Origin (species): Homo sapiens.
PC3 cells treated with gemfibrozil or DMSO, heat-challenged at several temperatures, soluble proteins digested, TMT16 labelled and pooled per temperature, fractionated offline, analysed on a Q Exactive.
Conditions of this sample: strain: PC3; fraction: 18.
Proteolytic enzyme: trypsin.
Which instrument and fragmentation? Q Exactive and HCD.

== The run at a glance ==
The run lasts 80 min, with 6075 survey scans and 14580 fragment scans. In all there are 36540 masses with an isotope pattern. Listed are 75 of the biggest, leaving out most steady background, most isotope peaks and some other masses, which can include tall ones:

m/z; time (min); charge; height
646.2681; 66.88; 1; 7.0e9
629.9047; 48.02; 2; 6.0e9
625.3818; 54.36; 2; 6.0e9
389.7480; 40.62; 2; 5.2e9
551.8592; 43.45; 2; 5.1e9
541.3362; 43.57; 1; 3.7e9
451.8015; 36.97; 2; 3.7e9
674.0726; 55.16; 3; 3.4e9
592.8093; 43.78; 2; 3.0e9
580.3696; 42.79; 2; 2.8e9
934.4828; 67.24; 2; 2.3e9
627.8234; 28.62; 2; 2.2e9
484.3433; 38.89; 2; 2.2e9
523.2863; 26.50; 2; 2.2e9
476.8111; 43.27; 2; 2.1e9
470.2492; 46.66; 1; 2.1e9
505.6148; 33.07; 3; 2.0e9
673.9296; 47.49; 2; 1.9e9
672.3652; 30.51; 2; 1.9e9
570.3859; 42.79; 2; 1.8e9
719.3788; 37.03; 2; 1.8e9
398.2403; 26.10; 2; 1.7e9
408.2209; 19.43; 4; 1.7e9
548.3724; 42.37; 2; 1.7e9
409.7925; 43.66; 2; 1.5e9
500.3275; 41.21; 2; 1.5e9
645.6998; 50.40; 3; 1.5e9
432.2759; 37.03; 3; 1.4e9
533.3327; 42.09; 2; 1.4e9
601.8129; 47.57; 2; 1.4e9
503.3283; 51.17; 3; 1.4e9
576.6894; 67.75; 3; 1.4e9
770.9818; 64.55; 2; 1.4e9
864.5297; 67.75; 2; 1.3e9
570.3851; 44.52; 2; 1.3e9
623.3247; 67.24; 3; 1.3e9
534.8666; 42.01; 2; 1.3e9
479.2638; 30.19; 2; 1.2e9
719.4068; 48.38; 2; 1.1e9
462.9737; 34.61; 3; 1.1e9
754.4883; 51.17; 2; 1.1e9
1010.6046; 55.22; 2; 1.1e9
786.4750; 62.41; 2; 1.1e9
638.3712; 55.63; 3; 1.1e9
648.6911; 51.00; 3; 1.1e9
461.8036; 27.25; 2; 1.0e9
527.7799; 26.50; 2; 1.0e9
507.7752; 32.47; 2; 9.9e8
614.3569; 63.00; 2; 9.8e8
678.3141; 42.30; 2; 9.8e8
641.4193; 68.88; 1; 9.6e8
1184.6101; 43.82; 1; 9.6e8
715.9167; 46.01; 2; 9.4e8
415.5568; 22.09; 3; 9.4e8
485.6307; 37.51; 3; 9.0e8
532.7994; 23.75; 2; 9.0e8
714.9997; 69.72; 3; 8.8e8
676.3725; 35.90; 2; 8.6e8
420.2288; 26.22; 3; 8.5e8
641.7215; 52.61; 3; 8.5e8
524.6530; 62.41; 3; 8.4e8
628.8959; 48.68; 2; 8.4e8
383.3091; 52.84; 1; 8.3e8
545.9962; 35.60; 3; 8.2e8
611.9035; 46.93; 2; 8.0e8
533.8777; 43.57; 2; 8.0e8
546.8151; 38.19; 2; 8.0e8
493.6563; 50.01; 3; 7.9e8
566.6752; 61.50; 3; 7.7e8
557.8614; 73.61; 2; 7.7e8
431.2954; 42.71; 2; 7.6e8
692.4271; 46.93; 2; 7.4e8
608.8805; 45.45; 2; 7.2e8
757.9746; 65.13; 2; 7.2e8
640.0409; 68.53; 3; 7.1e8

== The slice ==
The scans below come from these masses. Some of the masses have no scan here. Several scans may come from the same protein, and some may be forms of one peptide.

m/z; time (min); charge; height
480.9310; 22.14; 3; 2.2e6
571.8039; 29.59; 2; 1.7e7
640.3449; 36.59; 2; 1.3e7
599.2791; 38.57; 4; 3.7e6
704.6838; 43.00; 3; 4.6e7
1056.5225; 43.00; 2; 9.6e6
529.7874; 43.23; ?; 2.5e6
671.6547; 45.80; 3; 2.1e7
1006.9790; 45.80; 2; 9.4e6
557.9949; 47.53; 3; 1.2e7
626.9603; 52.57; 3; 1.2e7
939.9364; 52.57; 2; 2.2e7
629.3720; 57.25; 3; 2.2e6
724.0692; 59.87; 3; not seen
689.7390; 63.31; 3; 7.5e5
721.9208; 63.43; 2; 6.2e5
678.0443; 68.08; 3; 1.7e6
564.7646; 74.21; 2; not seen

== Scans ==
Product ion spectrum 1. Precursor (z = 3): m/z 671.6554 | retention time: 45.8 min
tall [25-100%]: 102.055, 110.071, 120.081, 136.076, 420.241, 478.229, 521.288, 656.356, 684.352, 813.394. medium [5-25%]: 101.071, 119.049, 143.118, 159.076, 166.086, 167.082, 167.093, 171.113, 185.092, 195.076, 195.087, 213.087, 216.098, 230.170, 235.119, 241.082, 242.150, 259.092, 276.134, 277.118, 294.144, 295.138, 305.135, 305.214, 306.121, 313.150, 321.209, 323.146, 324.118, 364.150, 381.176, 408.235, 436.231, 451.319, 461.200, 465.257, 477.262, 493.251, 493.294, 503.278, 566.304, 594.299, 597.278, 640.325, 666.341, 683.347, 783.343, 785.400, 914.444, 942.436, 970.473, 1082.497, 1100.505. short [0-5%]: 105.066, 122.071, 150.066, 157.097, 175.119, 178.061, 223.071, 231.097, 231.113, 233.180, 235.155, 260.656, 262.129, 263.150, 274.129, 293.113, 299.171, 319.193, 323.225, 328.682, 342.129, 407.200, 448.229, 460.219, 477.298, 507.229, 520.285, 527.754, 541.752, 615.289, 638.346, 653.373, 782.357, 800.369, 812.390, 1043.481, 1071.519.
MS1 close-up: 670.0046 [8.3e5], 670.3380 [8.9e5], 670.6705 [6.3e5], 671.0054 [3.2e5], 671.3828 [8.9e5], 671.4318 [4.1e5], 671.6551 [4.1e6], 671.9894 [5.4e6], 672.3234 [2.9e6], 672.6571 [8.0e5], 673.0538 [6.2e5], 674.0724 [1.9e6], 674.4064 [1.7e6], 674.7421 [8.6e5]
Sequence: [TMTpro]-DTYEETGLQGHPSQF 99%
Protein: Ribonuclease P protein subunit p40 (RPP40, O75818)
Peak annotations: 136.076 imm Y, 521.288 b2, 684.352 b3, 102.055 imm E, 813.394 b4, 110.071 imm H, 420.241 b1, 120.081 imm F, 478.229 y4, 656.356 a3, 942.436 b5, 101.071 imm Q, 166.086 y1, 235.119 int(HP), 323.146 int(QGH), 276.134 y2-H2O, 167.093 int(GH-CO), 277.118 y2-NH3, 241.082 int(EE-H2O), 785.400 a4, 185.092 int(PS), 503.278 b2-H2O, 493.294 a2, 143.118 int(GL-CO), 213.087 int(ET-H2O), 195.087 int(GH), 295.138 int(PSQ-H2O), 216.098 int(SQ), 1100.505 b7, 313.150 int(PSQ), 666.341 b3-H2O, 783.343 y7-NH3, 259.092 int(EE), 305.214 intact tag, 294.144 y2, 914.444 a5, 970.473 y9, 167.082 int(PS-H2O), 461.200 y4-NH3, 1082.497 b7-H2O, 436.231 int(LQGH), 242.150 int(LQ), 381.176 y3, 364.150 y3-NH3, 597.278 y5-H2O, 159.076 int(TG), 171.113 int(GL), 157.097 int(PS-CO), 1043.481 b6, 231.097 int(ET), 293.113 int(YE), 782.357 y7-H2O, 527.754 y10-NH3^2, 460.219 y4-H2O, 615.289 y5, 299.171 int(GLQ), 448.229 y8-H2O^2, 1071.519 y10, 800.369 y7

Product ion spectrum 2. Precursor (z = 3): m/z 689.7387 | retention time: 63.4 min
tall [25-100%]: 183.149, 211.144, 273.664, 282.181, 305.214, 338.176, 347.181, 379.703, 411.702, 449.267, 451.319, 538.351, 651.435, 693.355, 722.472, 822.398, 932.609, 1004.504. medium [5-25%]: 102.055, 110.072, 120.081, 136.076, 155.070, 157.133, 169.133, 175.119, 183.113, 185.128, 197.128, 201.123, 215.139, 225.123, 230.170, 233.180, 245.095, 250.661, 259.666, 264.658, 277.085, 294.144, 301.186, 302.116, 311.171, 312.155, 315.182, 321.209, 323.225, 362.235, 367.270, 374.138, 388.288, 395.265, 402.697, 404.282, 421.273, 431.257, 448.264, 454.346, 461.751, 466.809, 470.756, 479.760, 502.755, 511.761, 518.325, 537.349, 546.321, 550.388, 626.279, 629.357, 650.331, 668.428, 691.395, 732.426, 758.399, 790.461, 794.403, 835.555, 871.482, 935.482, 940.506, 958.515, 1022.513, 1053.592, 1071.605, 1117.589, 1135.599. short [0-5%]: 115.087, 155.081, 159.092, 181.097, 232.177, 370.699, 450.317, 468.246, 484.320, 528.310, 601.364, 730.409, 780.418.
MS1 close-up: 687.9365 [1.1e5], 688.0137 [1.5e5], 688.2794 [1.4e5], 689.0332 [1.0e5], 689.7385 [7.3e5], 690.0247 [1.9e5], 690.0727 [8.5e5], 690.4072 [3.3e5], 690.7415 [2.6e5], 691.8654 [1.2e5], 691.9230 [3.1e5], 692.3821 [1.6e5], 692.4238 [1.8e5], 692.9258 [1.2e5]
Sequence: [TMTpro]-GSPM[Oxidation]EISLPIALSK[TMTpro] 99%
Protein: Leukotriene A-4 hydrolase (LTA4H, P09960)
Peak annotations: 538.351 y2, 451.319 y1, 449.267 b2, 822.398 b5, 722.472 y4, 282.181 int(PIA), 651.435 y3, 932.609 y6, 693.355 b4, 1004.504 b7-H2O, 305.214 intact tag, 758.399 b5-CH4SO, 102.055 imm E, 1022.513 b7, 374.138 int(PM[Oxidation]E), 362.235 b1, 629.357 b4-CH4SO, 935.482 b6, 958.515 b7-CH4SO, 835.555 y5, 1135.599 b8, 431.257 b2-H2O, 518.325 a3, 421.273 a2, 871.482 b6-CH4SO, 395.265 int(LPIA), 1117.589 b8-H2O, 546.321 b3, 466.809 y6^2, 794.403 a5, 1071.605 b8-CH4SO, 528.310 b3-H2O

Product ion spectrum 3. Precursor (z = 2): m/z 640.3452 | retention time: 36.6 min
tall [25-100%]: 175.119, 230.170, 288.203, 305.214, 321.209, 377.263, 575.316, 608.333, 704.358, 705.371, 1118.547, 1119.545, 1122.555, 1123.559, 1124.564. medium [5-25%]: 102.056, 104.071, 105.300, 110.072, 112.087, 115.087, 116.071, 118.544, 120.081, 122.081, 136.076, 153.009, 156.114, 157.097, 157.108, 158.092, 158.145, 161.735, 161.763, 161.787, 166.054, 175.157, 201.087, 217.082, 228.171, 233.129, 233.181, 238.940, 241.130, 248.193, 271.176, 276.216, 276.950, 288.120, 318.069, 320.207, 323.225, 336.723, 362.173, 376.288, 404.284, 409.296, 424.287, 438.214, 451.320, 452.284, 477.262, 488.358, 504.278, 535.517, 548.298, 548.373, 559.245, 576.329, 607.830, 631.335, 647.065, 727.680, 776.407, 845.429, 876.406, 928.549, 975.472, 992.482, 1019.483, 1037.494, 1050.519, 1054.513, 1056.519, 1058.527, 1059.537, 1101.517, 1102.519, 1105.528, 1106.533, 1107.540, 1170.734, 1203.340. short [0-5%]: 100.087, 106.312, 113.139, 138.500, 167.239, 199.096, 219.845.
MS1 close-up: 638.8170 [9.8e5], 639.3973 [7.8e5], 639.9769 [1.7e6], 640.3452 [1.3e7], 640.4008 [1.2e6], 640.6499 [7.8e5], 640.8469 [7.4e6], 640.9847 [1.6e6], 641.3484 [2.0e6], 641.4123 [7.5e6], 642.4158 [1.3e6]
Sequence: [TMTpro]-VGDEASELR 99%
Protein: Actin-related protein 2 (ACTR2, P61160)
Peak annotations: 175.119 y1, 288.203 y2, 704.358 y6, 575.316 y5, 705.371 b4, 305.214 intact tag, 576.329 b3, 404.284 b1, 158.092 y1-NH3, 876.406 y8, 376.288 a1, 271.176 y2-NH3, 992.482 b7, 776.407 b5, 102.056 imm E, 845.429 b6-H2O, 112.087 imm R-NH3, 631.335 precursor-H2O^2, 288.120 int(EAS), 504.278 y4, 157.108 y1-H2O

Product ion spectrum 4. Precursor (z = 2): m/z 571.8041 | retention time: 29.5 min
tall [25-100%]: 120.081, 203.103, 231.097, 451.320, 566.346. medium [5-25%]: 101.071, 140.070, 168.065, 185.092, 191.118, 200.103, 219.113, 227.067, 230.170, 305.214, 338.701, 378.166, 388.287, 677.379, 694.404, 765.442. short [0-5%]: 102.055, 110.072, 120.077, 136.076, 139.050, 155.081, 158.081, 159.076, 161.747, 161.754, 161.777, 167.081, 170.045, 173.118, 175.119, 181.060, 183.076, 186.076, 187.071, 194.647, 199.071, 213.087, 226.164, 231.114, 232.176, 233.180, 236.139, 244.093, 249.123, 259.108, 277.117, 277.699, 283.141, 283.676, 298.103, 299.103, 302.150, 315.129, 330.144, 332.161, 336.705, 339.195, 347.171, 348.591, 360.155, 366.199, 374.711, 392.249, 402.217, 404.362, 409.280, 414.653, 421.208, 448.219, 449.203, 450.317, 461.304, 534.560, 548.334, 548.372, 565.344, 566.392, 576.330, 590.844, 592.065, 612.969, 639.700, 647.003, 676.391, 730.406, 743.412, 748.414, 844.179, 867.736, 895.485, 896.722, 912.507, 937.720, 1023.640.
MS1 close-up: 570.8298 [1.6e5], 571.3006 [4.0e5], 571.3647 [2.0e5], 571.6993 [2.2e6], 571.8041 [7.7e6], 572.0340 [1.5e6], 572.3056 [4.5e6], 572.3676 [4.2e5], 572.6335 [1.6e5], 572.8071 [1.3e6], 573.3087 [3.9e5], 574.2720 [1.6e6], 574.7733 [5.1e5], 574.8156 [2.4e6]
Sequence: TEFAQDK[TMTpro] 98%
Protein: tRNA (adenine(58)-N(1))-methyltransferase non-catalytic subunit TRM6 (TRMT6, Q9UJA5)
Peak annotations: 231.097 b2, 120.081 imm F, 203.103 a2, 451.320 y1, 566.346 y2, 677.379 y3-NH3, 694.404 y3, 765.442 y4, 191.118 int(FA-CO), 378.166 b3, 101.071 imm Q, 219.113 int(FA), 305.214 intact tag, 200.103 int(AQ), 249.123 int(EF-CO), 360.155 b3-H2O, 676.391 y3-H2O, 912.507 y5, 102.055 imm E, 244.093 int(QD), 748.414 y4-NH3, 449.203 b4, 213.087 b2-H2O, 374.711 y4-NH3^2, 347.171 int(FAQ), 277.117 int(EF), 259.108 int(EF-H2O), 315.129 int(AQD), 421.208 a4, 895.485 y5-NH3, 548.334 y2-H2O

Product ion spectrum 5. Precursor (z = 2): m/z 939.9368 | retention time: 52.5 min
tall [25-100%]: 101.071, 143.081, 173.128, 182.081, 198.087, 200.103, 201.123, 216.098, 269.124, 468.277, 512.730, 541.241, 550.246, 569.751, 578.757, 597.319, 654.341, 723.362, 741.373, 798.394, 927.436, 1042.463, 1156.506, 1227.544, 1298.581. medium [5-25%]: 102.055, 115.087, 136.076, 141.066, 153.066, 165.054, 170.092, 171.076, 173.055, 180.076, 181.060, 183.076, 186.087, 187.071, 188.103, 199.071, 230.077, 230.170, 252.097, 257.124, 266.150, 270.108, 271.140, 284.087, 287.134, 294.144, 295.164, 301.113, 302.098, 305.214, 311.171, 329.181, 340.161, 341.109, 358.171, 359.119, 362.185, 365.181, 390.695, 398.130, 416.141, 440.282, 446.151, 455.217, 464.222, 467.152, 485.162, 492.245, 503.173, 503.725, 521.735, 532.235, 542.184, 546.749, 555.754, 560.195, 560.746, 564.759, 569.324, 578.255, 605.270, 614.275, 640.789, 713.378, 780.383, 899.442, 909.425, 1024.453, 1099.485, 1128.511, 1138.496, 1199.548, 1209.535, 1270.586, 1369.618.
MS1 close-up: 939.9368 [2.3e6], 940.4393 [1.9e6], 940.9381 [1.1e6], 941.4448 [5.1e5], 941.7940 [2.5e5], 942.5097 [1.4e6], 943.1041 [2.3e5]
Sequence: [TMTpro]-YEGSGEDGGAAAQSLY 99%
Protein: Fructose-bisphosphate aldolase C (ALDOC, P09972)
Peak annotations: 597.319 b2, 468.277 b1, 741.373 b4, 1156.506 b9, 1227.544 b10, 927.436 b6, 654.341 b3, 1042.463 b7, 269.124 int(AQS-H2O), 798.394 b5, 1298.581 b11, 200.103 int(GAA), 723.362 y7, 182.081 y1, 101.071 imm Q, 1199.548 a10, 136.076 imm Y, 230.077 int(DGG), 780.383 y8, 440.282 a1, 287.134 int(AQS), 1099.485 b8, 302.098 int(GED), 311.171 int(QSL-H2O), 102.055 imm E, 305.214 intact tag, 1369.618 b12, 295.164 y2, 359.119 int(GEDG), 909.425 b6-H2O, 1138.496 y12, 492.245 y4-H2O, 284.087 int(GED-H2O), 271.140 int(AAQ), 899.442 a6, 301.113 int(DGGA), 186.087 int(GGA), 713.378 a4, 329.181 int(QSL), 1024.453 b7-H2O, 1270.586 a11, 569.324 a2, 257.124 int(GGAA), 1209.535 b10-H2O, 358.171 int(AAQS), 1128.511 a9

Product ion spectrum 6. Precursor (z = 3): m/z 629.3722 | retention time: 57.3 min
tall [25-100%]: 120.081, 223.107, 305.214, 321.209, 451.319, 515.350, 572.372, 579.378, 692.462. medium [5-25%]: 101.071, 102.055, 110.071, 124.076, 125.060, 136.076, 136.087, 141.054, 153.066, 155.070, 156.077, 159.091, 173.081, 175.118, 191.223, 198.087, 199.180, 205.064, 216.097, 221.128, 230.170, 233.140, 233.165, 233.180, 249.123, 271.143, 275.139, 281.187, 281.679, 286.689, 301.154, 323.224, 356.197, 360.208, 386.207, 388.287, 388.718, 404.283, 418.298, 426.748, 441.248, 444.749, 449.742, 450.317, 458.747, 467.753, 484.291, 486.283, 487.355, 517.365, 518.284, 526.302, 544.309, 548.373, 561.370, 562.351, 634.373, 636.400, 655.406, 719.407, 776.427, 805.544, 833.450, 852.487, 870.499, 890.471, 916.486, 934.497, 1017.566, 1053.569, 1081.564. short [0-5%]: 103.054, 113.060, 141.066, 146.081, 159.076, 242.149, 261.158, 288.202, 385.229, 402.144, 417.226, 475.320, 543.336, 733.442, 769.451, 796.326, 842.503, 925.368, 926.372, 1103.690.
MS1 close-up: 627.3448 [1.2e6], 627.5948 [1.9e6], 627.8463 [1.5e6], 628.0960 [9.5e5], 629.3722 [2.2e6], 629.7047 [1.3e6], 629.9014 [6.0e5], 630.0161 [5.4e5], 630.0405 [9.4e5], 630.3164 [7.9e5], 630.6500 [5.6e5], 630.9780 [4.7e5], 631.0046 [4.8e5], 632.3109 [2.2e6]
Sequence: [TMTpro]-PIGM[Oxidation]GGTFIIQK[TMTpro] 99%
Protein: Ester hydrolase C11orf54 (C11orf54, Q9H0W9)
Peak annotations: 120.081 imm F, 451.319 y1, 579.378 y2, 572.372 b3, 515.350 b2, 692.462 y3, 305.214 intact tag, 916.486 b7-H2O, 562.351 y2-NH3, 934.497 b7, 719.407 b4, 487.355 a2, 198.087 int(GGT-H2O), 1081.564 b8, 281.679 y2-NH3^2, 101.071 imm Q, 870.499 b7-CH4SO, 833.450 b6, 1017.566 b8-CH4SO, 805.544 y4, 655.406 b4-CH4SO, 561.370 y2-H2O, 776.427 b5, 216.097 int(GGT), 1053.569 a8, 769.451 b6-CH4SO

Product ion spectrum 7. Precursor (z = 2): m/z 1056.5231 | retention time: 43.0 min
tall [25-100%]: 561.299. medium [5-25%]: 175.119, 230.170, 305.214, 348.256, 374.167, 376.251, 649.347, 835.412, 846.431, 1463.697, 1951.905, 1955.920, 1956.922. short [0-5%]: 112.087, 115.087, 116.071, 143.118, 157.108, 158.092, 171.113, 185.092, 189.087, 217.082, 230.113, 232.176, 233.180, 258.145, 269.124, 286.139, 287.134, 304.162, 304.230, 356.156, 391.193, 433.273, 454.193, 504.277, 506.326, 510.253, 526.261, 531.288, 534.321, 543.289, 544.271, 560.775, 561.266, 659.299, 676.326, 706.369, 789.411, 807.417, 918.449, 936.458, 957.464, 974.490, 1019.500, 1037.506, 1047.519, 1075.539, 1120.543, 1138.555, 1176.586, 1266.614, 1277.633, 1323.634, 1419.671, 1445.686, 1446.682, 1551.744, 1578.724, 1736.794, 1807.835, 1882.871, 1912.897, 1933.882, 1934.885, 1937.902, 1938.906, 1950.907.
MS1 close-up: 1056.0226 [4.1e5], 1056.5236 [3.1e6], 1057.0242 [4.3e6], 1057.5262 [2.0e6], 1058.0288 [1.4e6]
Sequence: [TMTpro]-AGTDGETTTQGLDGLSER 99%
Protein: Fructose-bisphosphate aldolase C (ALDOC, P09972)
Peak annotations: 561.299 y5, 1463.697 y14, 175.119 y1, 376.251 b1, 649.347 b4, 348.256 a1, 305.214 intact tag, 835.412 b6, 846.431 y8, 374.167 y3-NH3, 1277.633 y12, 433.273 b2, 158.092 y1-NH3, 676.326 y6, 391.193 y3, 217.082 int(TD), 544.271 y5-NH3, 534.321 b3, 1736.794 y17, 936.458 b7, 1176.586 y11, 1075.539 y10, 543.289 y5-H2O, 112.087 imm R-NH3, 304.162 y2, 287.134 y2-NH3, 659.299 y6-NH3, 974.490 y9, 1037.506 b8, 504.277 y4, 706.369 b5, 807.417 a6, 1446.682 y14-NH3, 1551.744 b13, 1047.519 precursor-H2O^2, 1445.686 y14-H2O, 1578.724 y15, 1019.500 b8-H2O, 789.411 y7, 286.139 int(GLD), 189.087 int(TD-CO), 506.326 a3, 957.464 y9-NH3, 1120.543 b9-H2O, 143.118 int(GL-CO), 171.113 int(GL), 1266.614 b10, 230.113 int(TQ), 918.449 b7-H2O, 258.145 int(GLS), 157.108 y1-H2O, 1138.555 b9, 1323.634 b11

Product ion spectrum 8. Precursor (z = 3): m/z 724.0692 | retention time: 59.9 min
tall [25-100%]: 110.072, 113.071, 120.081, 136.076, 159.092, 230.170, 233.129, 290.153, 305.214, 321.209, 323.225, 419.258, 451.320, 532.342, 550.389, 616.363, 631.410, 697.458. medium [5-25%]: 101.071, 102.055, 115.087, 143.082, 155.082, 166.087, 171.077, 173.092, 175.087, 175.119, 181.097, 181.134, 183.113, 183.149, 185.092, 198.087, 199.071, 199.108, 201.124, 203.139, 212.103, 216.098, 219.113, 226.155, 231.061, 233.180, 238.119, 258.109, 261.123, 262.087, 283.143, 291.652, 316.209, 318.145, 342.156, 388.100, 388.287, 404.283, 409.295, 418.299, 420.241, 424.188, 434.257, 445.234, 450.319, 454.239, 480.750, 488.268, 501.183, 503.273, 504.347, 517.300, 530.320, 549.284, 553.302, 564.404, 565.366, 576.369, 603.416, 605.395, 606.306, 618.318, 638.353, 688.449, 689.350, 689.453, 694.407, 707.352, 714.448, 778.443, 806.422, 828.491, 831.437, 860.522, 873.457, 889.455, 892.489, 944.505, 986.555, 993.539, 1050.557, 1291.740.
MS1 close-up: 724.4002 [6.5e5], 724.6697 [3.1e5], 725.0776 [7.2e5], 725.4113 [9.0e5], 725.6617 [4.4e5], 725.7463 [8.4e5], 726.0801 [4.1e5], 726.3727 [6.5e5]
Sequence: [TMTpro]-NLVM[Oxidation]NTGPYYFVK[TMTpro] 99%
Protein: Ribonuclease P protein subunit p40 (RPP40, O75818)
Peak annotations: 451.320 y1, 631.410 b3, 550.389 y2, 532.342 b2, 136.076 imm Y, 305.214 intact tag, 697.458 y3, 120.081 imm F, 419.258 b1, 778.443 b4, 1050.557 b7, 860.522 y4, 504.347 a2, 603.416 a3, 318.145 int(GPY), 993.539 b6, 714.448 b4-CH4SO, 892.489 b5, 424.188 int(PYY), 828.491 b5-CH4SO, 986.555 b7-CH4SO

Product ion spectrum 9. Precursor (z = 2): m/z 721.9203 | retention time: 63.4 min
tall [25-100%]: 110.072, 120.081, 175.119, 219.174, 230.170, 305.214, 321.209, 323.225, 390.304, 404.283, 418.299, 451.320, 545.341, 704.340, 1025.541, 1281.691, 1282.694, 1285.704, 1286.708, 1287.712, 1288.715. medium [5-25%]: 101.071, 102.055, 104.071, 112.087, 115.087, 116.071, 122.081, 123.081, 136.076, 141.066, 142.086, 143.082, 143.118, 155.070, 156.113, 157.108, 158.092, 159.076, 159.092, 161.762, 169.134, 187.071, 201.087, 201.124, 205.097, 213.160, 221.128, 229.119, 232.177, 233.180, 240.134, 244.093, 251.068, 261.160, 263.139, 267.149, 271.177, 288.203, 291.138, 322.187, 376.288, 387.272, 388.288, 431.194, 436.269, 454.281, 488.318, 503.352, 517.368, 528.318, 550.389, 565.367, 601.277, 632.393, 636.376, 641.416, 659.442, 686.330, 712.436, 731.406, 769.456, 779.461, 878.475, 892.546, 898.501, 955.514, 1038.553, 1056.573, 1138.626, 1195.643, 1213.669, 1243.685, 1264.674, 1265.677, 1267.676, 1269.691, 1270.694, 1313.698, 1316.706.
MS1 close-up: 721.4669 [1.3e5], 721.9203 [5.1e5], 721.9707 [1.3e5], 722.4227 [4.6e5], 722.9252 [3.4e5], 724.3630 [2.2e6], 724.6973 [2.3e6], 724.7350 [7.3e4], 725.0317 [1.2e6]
Sequence: [TMTpro]-LFFGEGTVLR 99%
Protein: Cytosolic purine 5'-nucleotidase (NT5C2, P49902)
Peak annotations: 175.119 y1, 545.341 y5, 120.081 imm F, 418.299 b1, 305.214 intact tag, 390.304 a1, 1025.541 y9, 565.367 b2, 158.092 y1-NH3, 271.177 y2-NH3, 731.406 y7, 878.475 y8, 712.436 b3, 102.055 imm E, 769.456 b4, 288.203 y2, 112.087 imm R-NH3, 898.501 b5, 1056.573 b7, 955.514 b6, 1038.553 b7-H2O, 244.093 int(GEG), 387.272 y3, 488.318 y4, 528.318 y5-NH3, 157.108 y1-H2O

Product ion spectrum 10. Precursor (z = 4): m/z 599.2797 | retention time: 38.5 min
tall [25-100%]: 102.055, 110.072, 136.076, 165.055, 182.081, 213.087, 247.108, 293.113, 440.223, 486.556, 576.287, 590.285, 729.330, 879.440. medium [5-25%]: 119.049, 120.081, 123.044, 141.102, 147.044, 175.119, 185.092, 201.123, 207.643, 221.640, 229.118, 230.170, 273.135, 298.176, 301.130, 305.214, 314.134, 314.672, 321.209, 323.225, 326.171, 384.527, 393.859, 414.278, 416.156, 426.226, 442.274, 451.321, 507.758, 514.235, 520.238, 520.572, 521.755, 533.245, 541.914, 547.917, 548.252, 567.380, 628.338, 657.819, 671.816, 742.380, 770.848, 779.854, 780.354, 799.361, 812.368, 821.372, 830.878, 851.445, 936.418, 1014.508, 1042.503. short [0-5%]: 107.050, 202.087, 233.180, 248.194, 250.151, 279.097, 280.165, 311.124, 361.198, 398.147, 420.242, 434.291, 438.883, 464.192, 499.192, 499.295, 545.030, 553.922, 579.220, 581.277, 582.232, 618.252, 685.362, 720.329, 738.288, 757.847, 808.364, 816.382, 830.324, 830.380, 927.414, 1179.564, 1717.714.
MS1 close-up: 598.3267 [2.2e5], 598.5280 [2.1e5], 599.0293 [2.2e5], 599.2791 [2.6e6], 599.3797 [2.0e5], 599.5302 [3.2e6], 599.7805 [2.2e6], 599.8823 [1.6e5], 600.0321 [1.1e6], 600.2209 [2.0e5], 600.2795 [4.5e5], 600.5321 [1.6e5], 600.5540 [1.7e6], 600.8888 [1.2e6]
Sequence: [TMTpro]-HGEGGHYHYDTTPDIVEY 99%
Protein: Ester hydrolase C11orf54 (C11orf54, Q9H0W9)
Peak annotations: 136.076 imm Y, 182.081 y1, 213.087 int(PD), 293.113 y2-H2O, 110.072 imm H, 590.285 b8^2, 729.330 b10^2, 486.556 b10^3, 440.223 b6^2, 879.440 b6, 102.055 imm E, 1042.503 b7, 770.848 b11-H2O^2, 521.755 b7^2, 936.418 b14^2, 442.274 b1, 185.092 int(PD-CO), 301.130 int(HY), 201.123 int(DI-CO), 742.380 b5, 671.816 b9^2, 821.372 b12-H2O^2, 628.338 b3, 221.640 b1^2, 229.118 int(DI), 273.135 int(HY-CO), 1014.508 a7, 305.214 intact tag, 851.445 a6, 416.156 int(HYD), 393.859 b8^3, 414.278 a1, 780.354 b11^2 M+1, 314.134 int(TPD), 779.854 b11^2, 314.672 b3^2, 520.572 b11^3 M+1, 830.878 b12^2 M+1, 520.238 b11^3, 326.171 int(PDI), 250.151 b2^2, 499.295 b2, 720.329 b10-H2O^2, 311.124 y2, 279.097 int(YD), 830.380 b12^2, 579.220 int(YHYD), 1179.564 b8, 685.362 b4, 927.414 b14-H2O^2, 464.192 int(YHY), 581.277 b8-H2O^2, 553.922 b12^3

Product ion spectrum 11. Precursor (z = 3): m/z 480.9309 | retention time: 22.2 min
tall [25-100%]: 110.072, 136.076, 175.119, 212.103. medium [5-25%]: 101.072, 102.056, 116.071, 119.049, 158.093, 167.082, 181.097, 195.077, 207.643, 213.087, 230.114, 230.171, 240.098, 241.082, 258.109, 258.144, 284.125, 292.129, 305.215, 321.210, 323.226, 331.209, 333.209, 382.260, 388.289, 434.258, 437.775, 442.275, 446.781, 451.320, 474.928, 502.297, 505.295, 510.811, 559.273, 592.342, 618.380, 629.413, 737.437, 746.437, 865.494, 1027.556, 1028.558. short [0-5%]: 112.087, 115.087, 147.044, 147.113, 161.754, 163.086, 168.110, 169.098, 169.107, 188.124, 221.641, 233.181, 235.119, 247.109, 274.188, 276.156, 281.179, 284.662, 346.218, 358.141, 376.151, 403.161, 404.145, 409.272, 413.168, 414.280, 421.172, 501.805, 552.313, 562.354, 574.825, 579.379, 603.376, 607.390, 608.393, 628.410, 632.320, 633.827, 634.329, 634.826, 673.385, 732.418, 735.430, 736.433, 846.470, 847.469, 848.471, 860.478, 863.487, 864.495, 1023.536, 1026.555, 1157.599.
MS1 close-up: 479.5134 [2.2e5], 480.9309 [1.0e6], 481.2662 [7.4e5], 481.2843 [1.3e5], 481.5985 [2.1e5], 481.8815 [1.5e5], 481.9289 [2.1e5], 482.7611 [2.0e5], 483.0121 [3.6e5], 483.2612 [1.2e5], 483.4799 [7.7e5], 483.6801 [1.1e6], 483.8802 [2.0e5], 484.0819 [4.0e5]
Sequence: QEYQEK[TMTpro]GVR 99%
Protein: Actin-related protein 2 (ACTR2, P61160)
Peak annotations: 136.076 imm Y, 175.119 y1, 331.209 y3, 240.098 b2-H2O, 305.215 intact tag, 101.072 a1, 446.781 y5^2, 382.260 y4^2, 592.342 y7^2, 502.297 y6-NH3^2, 230.114 a2, 241.082 b2-NH3, 158.093 y1-NH3, 102.056 imm E, 510.811 y6^2, 258.109 b2, 292.129 int(YQ), 474.928 precursor-H2O^3, 437.775 y5-H2O^2, 562.354 int(EK[TMTpro]), 403.161 b3-H2O, 421.172 b3, 274.188 y2, 404.145 b3-NH3, 112.087 imm R-NH3, 501.805 y6-H2O^2

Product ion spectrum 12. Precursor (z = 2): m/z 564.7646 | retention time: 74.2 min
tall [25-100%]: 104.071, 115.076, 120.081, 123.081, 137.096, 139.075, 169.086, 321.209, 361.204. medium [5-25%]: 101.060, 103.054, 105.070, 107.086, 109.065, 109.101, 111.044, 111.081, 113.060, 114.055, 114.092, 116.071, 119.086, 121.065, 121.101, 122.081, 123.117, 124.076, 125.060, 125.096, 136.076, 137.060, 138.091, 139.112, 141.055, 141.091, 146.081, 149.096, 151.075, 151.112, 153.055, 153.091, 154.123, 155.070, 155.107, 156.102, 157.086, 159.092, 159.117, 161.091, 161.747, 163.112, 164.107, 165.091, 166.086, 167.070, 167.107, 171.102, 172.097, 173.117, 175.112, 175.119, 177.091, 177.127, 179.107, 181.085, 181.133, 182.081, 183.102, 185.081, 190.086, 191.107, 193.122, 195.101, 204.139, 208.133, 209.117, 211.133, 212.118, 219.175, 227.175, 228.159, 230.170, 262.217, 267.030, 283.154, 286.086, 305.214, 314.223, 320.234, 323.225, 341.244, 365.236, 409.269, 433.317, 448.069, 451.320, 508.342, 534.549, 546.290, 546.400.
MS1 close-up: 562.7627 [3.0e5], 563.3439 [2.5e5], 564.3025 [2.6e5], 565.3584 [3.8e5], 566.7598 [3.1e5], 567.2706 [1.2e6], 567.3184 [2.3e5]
Sequence: unknown

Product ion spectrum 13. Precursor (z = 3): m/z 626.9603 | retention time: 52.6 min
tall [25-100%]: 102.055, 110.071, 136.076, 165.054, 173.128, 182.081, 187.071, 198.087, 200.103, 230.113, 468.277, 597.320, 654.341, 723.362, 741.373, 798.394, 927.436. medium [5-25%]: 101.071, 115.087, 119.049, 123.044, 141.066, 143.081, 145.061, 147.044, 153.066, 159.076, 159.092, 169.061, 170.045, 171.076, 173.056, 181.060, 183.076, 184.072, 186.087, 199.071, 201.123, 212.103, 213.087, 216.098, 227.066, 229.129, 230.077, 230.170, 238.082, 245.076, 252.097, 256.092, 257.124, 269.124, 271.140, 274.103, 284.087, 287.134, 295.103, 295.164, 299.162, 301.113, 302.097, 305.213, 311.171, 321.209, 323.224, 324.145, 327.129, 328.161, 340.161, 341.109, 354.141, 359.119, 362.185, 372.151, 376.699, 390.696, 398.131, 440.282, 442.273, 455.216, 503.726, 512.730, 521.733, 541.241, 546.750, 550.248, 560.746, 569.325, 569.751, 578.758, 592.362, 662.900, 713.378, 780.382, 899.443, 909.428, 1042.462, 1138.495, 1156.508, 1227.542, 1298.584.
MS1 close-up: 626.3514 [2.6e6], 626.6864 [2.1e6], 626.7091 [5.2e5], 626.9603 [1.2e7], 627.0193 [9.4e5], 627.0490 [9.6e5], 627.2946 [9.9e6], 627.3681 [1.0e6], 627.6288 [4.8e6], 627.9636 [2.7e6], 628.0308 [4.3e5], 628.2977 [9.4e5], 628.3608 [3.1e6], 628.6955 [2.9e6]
The same neutral mass as scan 5, at another charge and at about the same time. Recurring here: that scan's b9, b10, b11, y1, y2, y7, y8 and y12.
Sequence: [TMTpro]-YEGSGEDGGAAAQSLY 99%
Protein: Fructose-bisphosphate aldolase C (ALDOC, P09972)
Peak annotations: 468.277 b1, 136.076 imm Y, 182.081 y1, 597.320 b2, 654.341 b3, 741.373 b4, 102.055 imm E, 798.394 b5, 927.436 b6, 200.103 int(GAA), 723.362 y7, 440.282 a1, 101.071 imm Q, 230.077 int(DGG), 780.382 y8, 269.124 int(AQS-H2O), 1156.508 b9, 713.378 a4, 305.213 intact tag, 284.087 int(GED-H2O), 302.097 int(GED), 186.087 int(GGA), 301.113 int(DGGA), 257.124 int(GGAA), 1227.542 b10, 1042.462 b7, 569.325 a2, 287.134 int(AQS), 909.428 b6-H2O, 359.119 int(GEDG), 295.164 y2, 271.140 int(AAQ), 899.443 a6, 1138.495 y12, 274.103 int(EGS), 256.092 int(EGS-H2O), 1298.584 b11

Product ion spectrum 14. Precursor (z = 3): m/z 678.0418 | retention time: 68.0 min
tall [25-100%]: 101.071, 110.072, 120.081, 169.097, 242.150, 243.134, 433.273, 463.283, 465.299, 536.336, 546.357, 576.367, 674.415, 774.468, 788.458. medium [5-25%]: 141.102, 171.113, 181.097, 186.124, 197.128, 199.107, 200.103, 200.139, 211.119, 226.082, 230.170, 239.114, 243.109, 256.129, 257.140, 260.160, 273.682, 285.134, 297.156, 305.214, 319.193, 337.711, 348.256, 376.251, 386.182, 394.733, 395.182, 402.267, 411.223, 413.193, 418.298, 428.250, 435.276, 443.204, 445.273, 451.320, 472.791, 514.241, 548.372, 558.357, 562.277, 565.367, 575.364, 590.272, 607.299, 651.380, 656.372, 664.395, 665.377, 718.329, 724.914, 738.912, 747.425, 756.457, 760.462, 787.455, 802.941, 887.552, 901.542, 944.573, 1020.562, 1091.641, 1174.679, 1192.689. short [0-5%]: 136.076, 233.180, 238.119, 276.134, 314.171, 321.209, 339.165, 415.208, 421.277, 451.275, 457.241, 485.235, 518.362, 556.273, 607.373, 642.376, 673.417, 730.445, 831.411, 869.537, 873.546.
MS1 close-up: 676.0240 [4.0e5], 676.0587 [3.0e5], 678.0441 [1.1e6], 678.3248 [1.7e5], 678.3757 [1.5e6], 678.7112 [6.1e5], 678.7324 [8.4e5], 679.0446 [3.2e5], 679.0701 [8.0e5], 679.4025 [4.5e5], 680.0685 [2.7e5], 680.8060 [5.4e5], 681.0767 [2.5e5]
Sequence: [TMTpro]-ASLPTLGFTHFQPAQL 99%
Protein: Adenylosuccinate lyase (ADSL, P30566)
Peak annotations: 576.367 b3, 110.072 imm H, 463.283 b2, 242.150 y2-H2O, 101.071 imm Q, 243.134 y2-NH3, 120.081 imm F, 169.097 int(PA), 774.468 b5, 376.251 b1, 548.372 a3, 141.102 int(PA-CO), 297.156 int(QPA), 756.457 b5-H2O, 1192.689 b9, 944.573 b7, 558.357 b3-H2O, 445.273 b2-H2O, 181.097 int(PT-H2O), 802.941 b12^2, 285.134 int(HF), 260.160 y2, 887.552 b6, 665.377 b10^2, 1091.641 b8, 239.114 int(TH), 305.214 intact tag, 428.250 y4, 386.182 int(FTH), 1174.679 b9-H2O, 413.193 int(HFQ), 171.113 int(LG), 656.372 b10-H2O^2, 738.912 b11^2, 199.107 int(PT), 211.119 int(TH-CO), 200.103 int(AQ), 257.140 int(HF-CO), 443.204 int(GFTH), 411.223 y4-NH3, 514.241 int(THFQ), 348.256 a1, 673.417 b4, 314.171 y3-NH3, 869.537 b6-H2O, 276.134 int(FQ)

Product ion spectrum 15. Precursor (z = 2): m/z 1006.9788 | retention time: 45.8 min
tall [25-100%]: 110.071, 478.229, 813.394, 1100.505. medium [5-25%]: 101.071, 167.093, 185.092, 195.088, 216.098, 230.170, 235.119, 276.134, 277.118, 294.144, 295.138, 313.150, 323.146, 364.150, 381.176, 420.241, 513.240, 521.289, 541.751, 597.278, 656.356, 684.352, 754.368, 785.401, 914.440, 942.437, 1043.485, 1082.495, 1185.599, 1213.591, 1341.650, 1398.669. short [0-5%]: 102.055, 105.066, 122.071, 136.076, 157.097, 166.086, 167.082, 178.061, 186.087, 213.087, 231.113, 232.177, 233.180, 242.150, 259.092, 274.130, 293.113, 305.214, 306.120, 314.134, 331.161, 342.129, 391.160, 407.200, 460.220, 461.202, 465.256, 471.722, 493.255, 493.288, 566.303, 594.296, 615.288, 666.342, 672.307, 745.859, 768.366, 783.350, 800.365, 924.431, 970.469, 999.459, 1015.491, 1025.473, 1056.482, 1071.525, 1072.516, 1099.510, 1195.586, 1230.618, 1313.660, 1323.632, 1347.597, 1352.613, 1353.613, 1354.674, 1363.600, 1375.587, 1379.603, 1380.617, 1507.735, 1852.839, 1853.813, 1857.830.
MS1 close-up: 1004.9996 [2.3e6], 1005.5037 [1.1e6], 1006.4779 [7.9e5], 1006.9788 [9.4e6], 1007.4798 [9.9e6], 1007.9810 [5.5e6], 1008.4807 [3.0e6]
Same neutral mass as scan 1, at another charge and at about the same time. Shared peaks include that scan's y1, y2, y3, y4, y5, y7, y9 and y10.
Sequence: [TMTpro]-DTYEETGLQGHPSQF 99%
Protein: Ribonuclease P protein subunit p40 (RPP40, O75818)
Peak annotations: 110.071 imm H, 1100.505 b7, 813.394 b4, 478.229 y4, 420.241 b1, 942.437 b5, 167.093 int(GH-CO), 235.119 int(HP), 1213.591 b8, 216.098 int(SQ), 684.352 b3, 101.071 imm Q, 276.134 y2-H2O, 295.138 int(PSQ-H2O), 277.118 y2-NH3, 1398.669 b10, 1341.650 b9, 521.289 b2, 1043.485 b6, 313.150 int(PSQ), 294.144 y2, 1185.599 a8, 1082.495 b7-H2O, 195.088 int(GH), 185.092 int(PS), 597.278 y5-H2O, 381.176 y3, 656.356 a3, 785.401 a4, 914.440 a5, 323.146 int(QGH), 364.150 y3-NH3, 1025.473 b6-H2O, 460.220 y4-H2O, 305.214 intact tag, 102.055 imm E, 157.097 int(PS-CO), 672.307 y6, 186.087 int(QG), 768.366 b11^2, 136.076 imm Y, 242.150 int(LQ), 1313.660 a9, 461.202 y4-NH3, 167.082 int(PS-H2O), 166.086 y1, 970.469 y9, 924.431 b14^2, 259.092 int(EE), 615.288 y5, 1072.516 a7, 1015.491 a6, 1195.586 b8-H2O, 293.113 int(YE), 1323.632 b9-H2O, 666.342 b3-H2O, 1071.525 y10, 800.365 y7

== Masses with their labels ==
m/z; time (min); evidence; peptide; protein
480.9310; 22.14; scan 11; QEYQEK[TMTpro]GVR; ACTR2
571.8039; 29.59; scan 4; TEFAQDK[TMTpro]; TRMT6
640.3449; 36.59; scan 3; [TMTpro]-VGDEASELR; ACTR2
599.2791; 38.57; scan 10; [TMTpro]-HGEGGHYHYDTTPDIVEY; C11orf54
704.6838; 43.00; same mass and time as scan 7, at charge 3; [TMTpro]-AGTDGETTTQGLDGLSER; ALDOC
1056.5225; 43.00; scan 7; [TMTpro]-AGTDGETTTQGLDGLSER; ALDOC
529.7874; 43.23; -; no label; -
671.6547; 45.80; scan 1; [TMTpro]-DTYEETGLQGHPSQF; RPP40
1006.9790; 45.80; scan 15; [TMTpro]-DTYEETGLQGHPSQF; RPP40
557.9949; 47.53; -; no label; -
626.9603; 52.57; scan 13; [TMTpro]-YEGSGEDGGAAAQSLY; ALDOC
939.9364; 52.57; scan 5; [TMTpro]-YEGSGEDGGAAAQSLY; ALDOC
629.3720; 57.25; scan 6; [TMTpro]-PIGM[Oxidation]GGTFIIQK[TMTpro]; C11orf54
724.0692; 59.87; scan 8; [TMTpro]-NLVM[Oxidation]NTGPYYFVK[TMTpro]; RPP40
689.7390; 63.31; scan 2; [TMTpro]-GSPM[Oxidation]EISLPIALSK[TMTpro]; LTA4H
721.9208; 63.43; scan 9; [TMTpro]-LFFGEGTVLR; NT5C2
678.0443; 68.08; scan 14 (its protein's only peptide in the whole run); [TMTpro]-ASLPTLGFTHFQPAQL; ADSL (rests on one peptide)
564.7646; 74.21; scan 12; no label; -

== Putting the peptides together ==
- Scans 1, 8 and 15: 2 peptides of Ribonuclease P protein subunit p40 (RPP40, O75818). These scans cover residues 58-70 and 122-136 of its 363 residues.
- Scans 3 and 11: 2 peptides of Actin-related protein 2 (ACTR2, P61160). These scans cover residues 57-65 and 376-384 of its 394 residues.
- Scans 5, 7 and 13: 2 peptides of Fructose-bisphosphate aldolase C (ALDOC, P09972). These scans cover residues 117-134 and 343-358 of its 364 residues.
- Scans 6 and 10: 2 peptides of Ester hydrolase C11orf54 (C11orf54, Q9H0W9). These scans cover residues 200-211 and 273-290 of its 315 residues.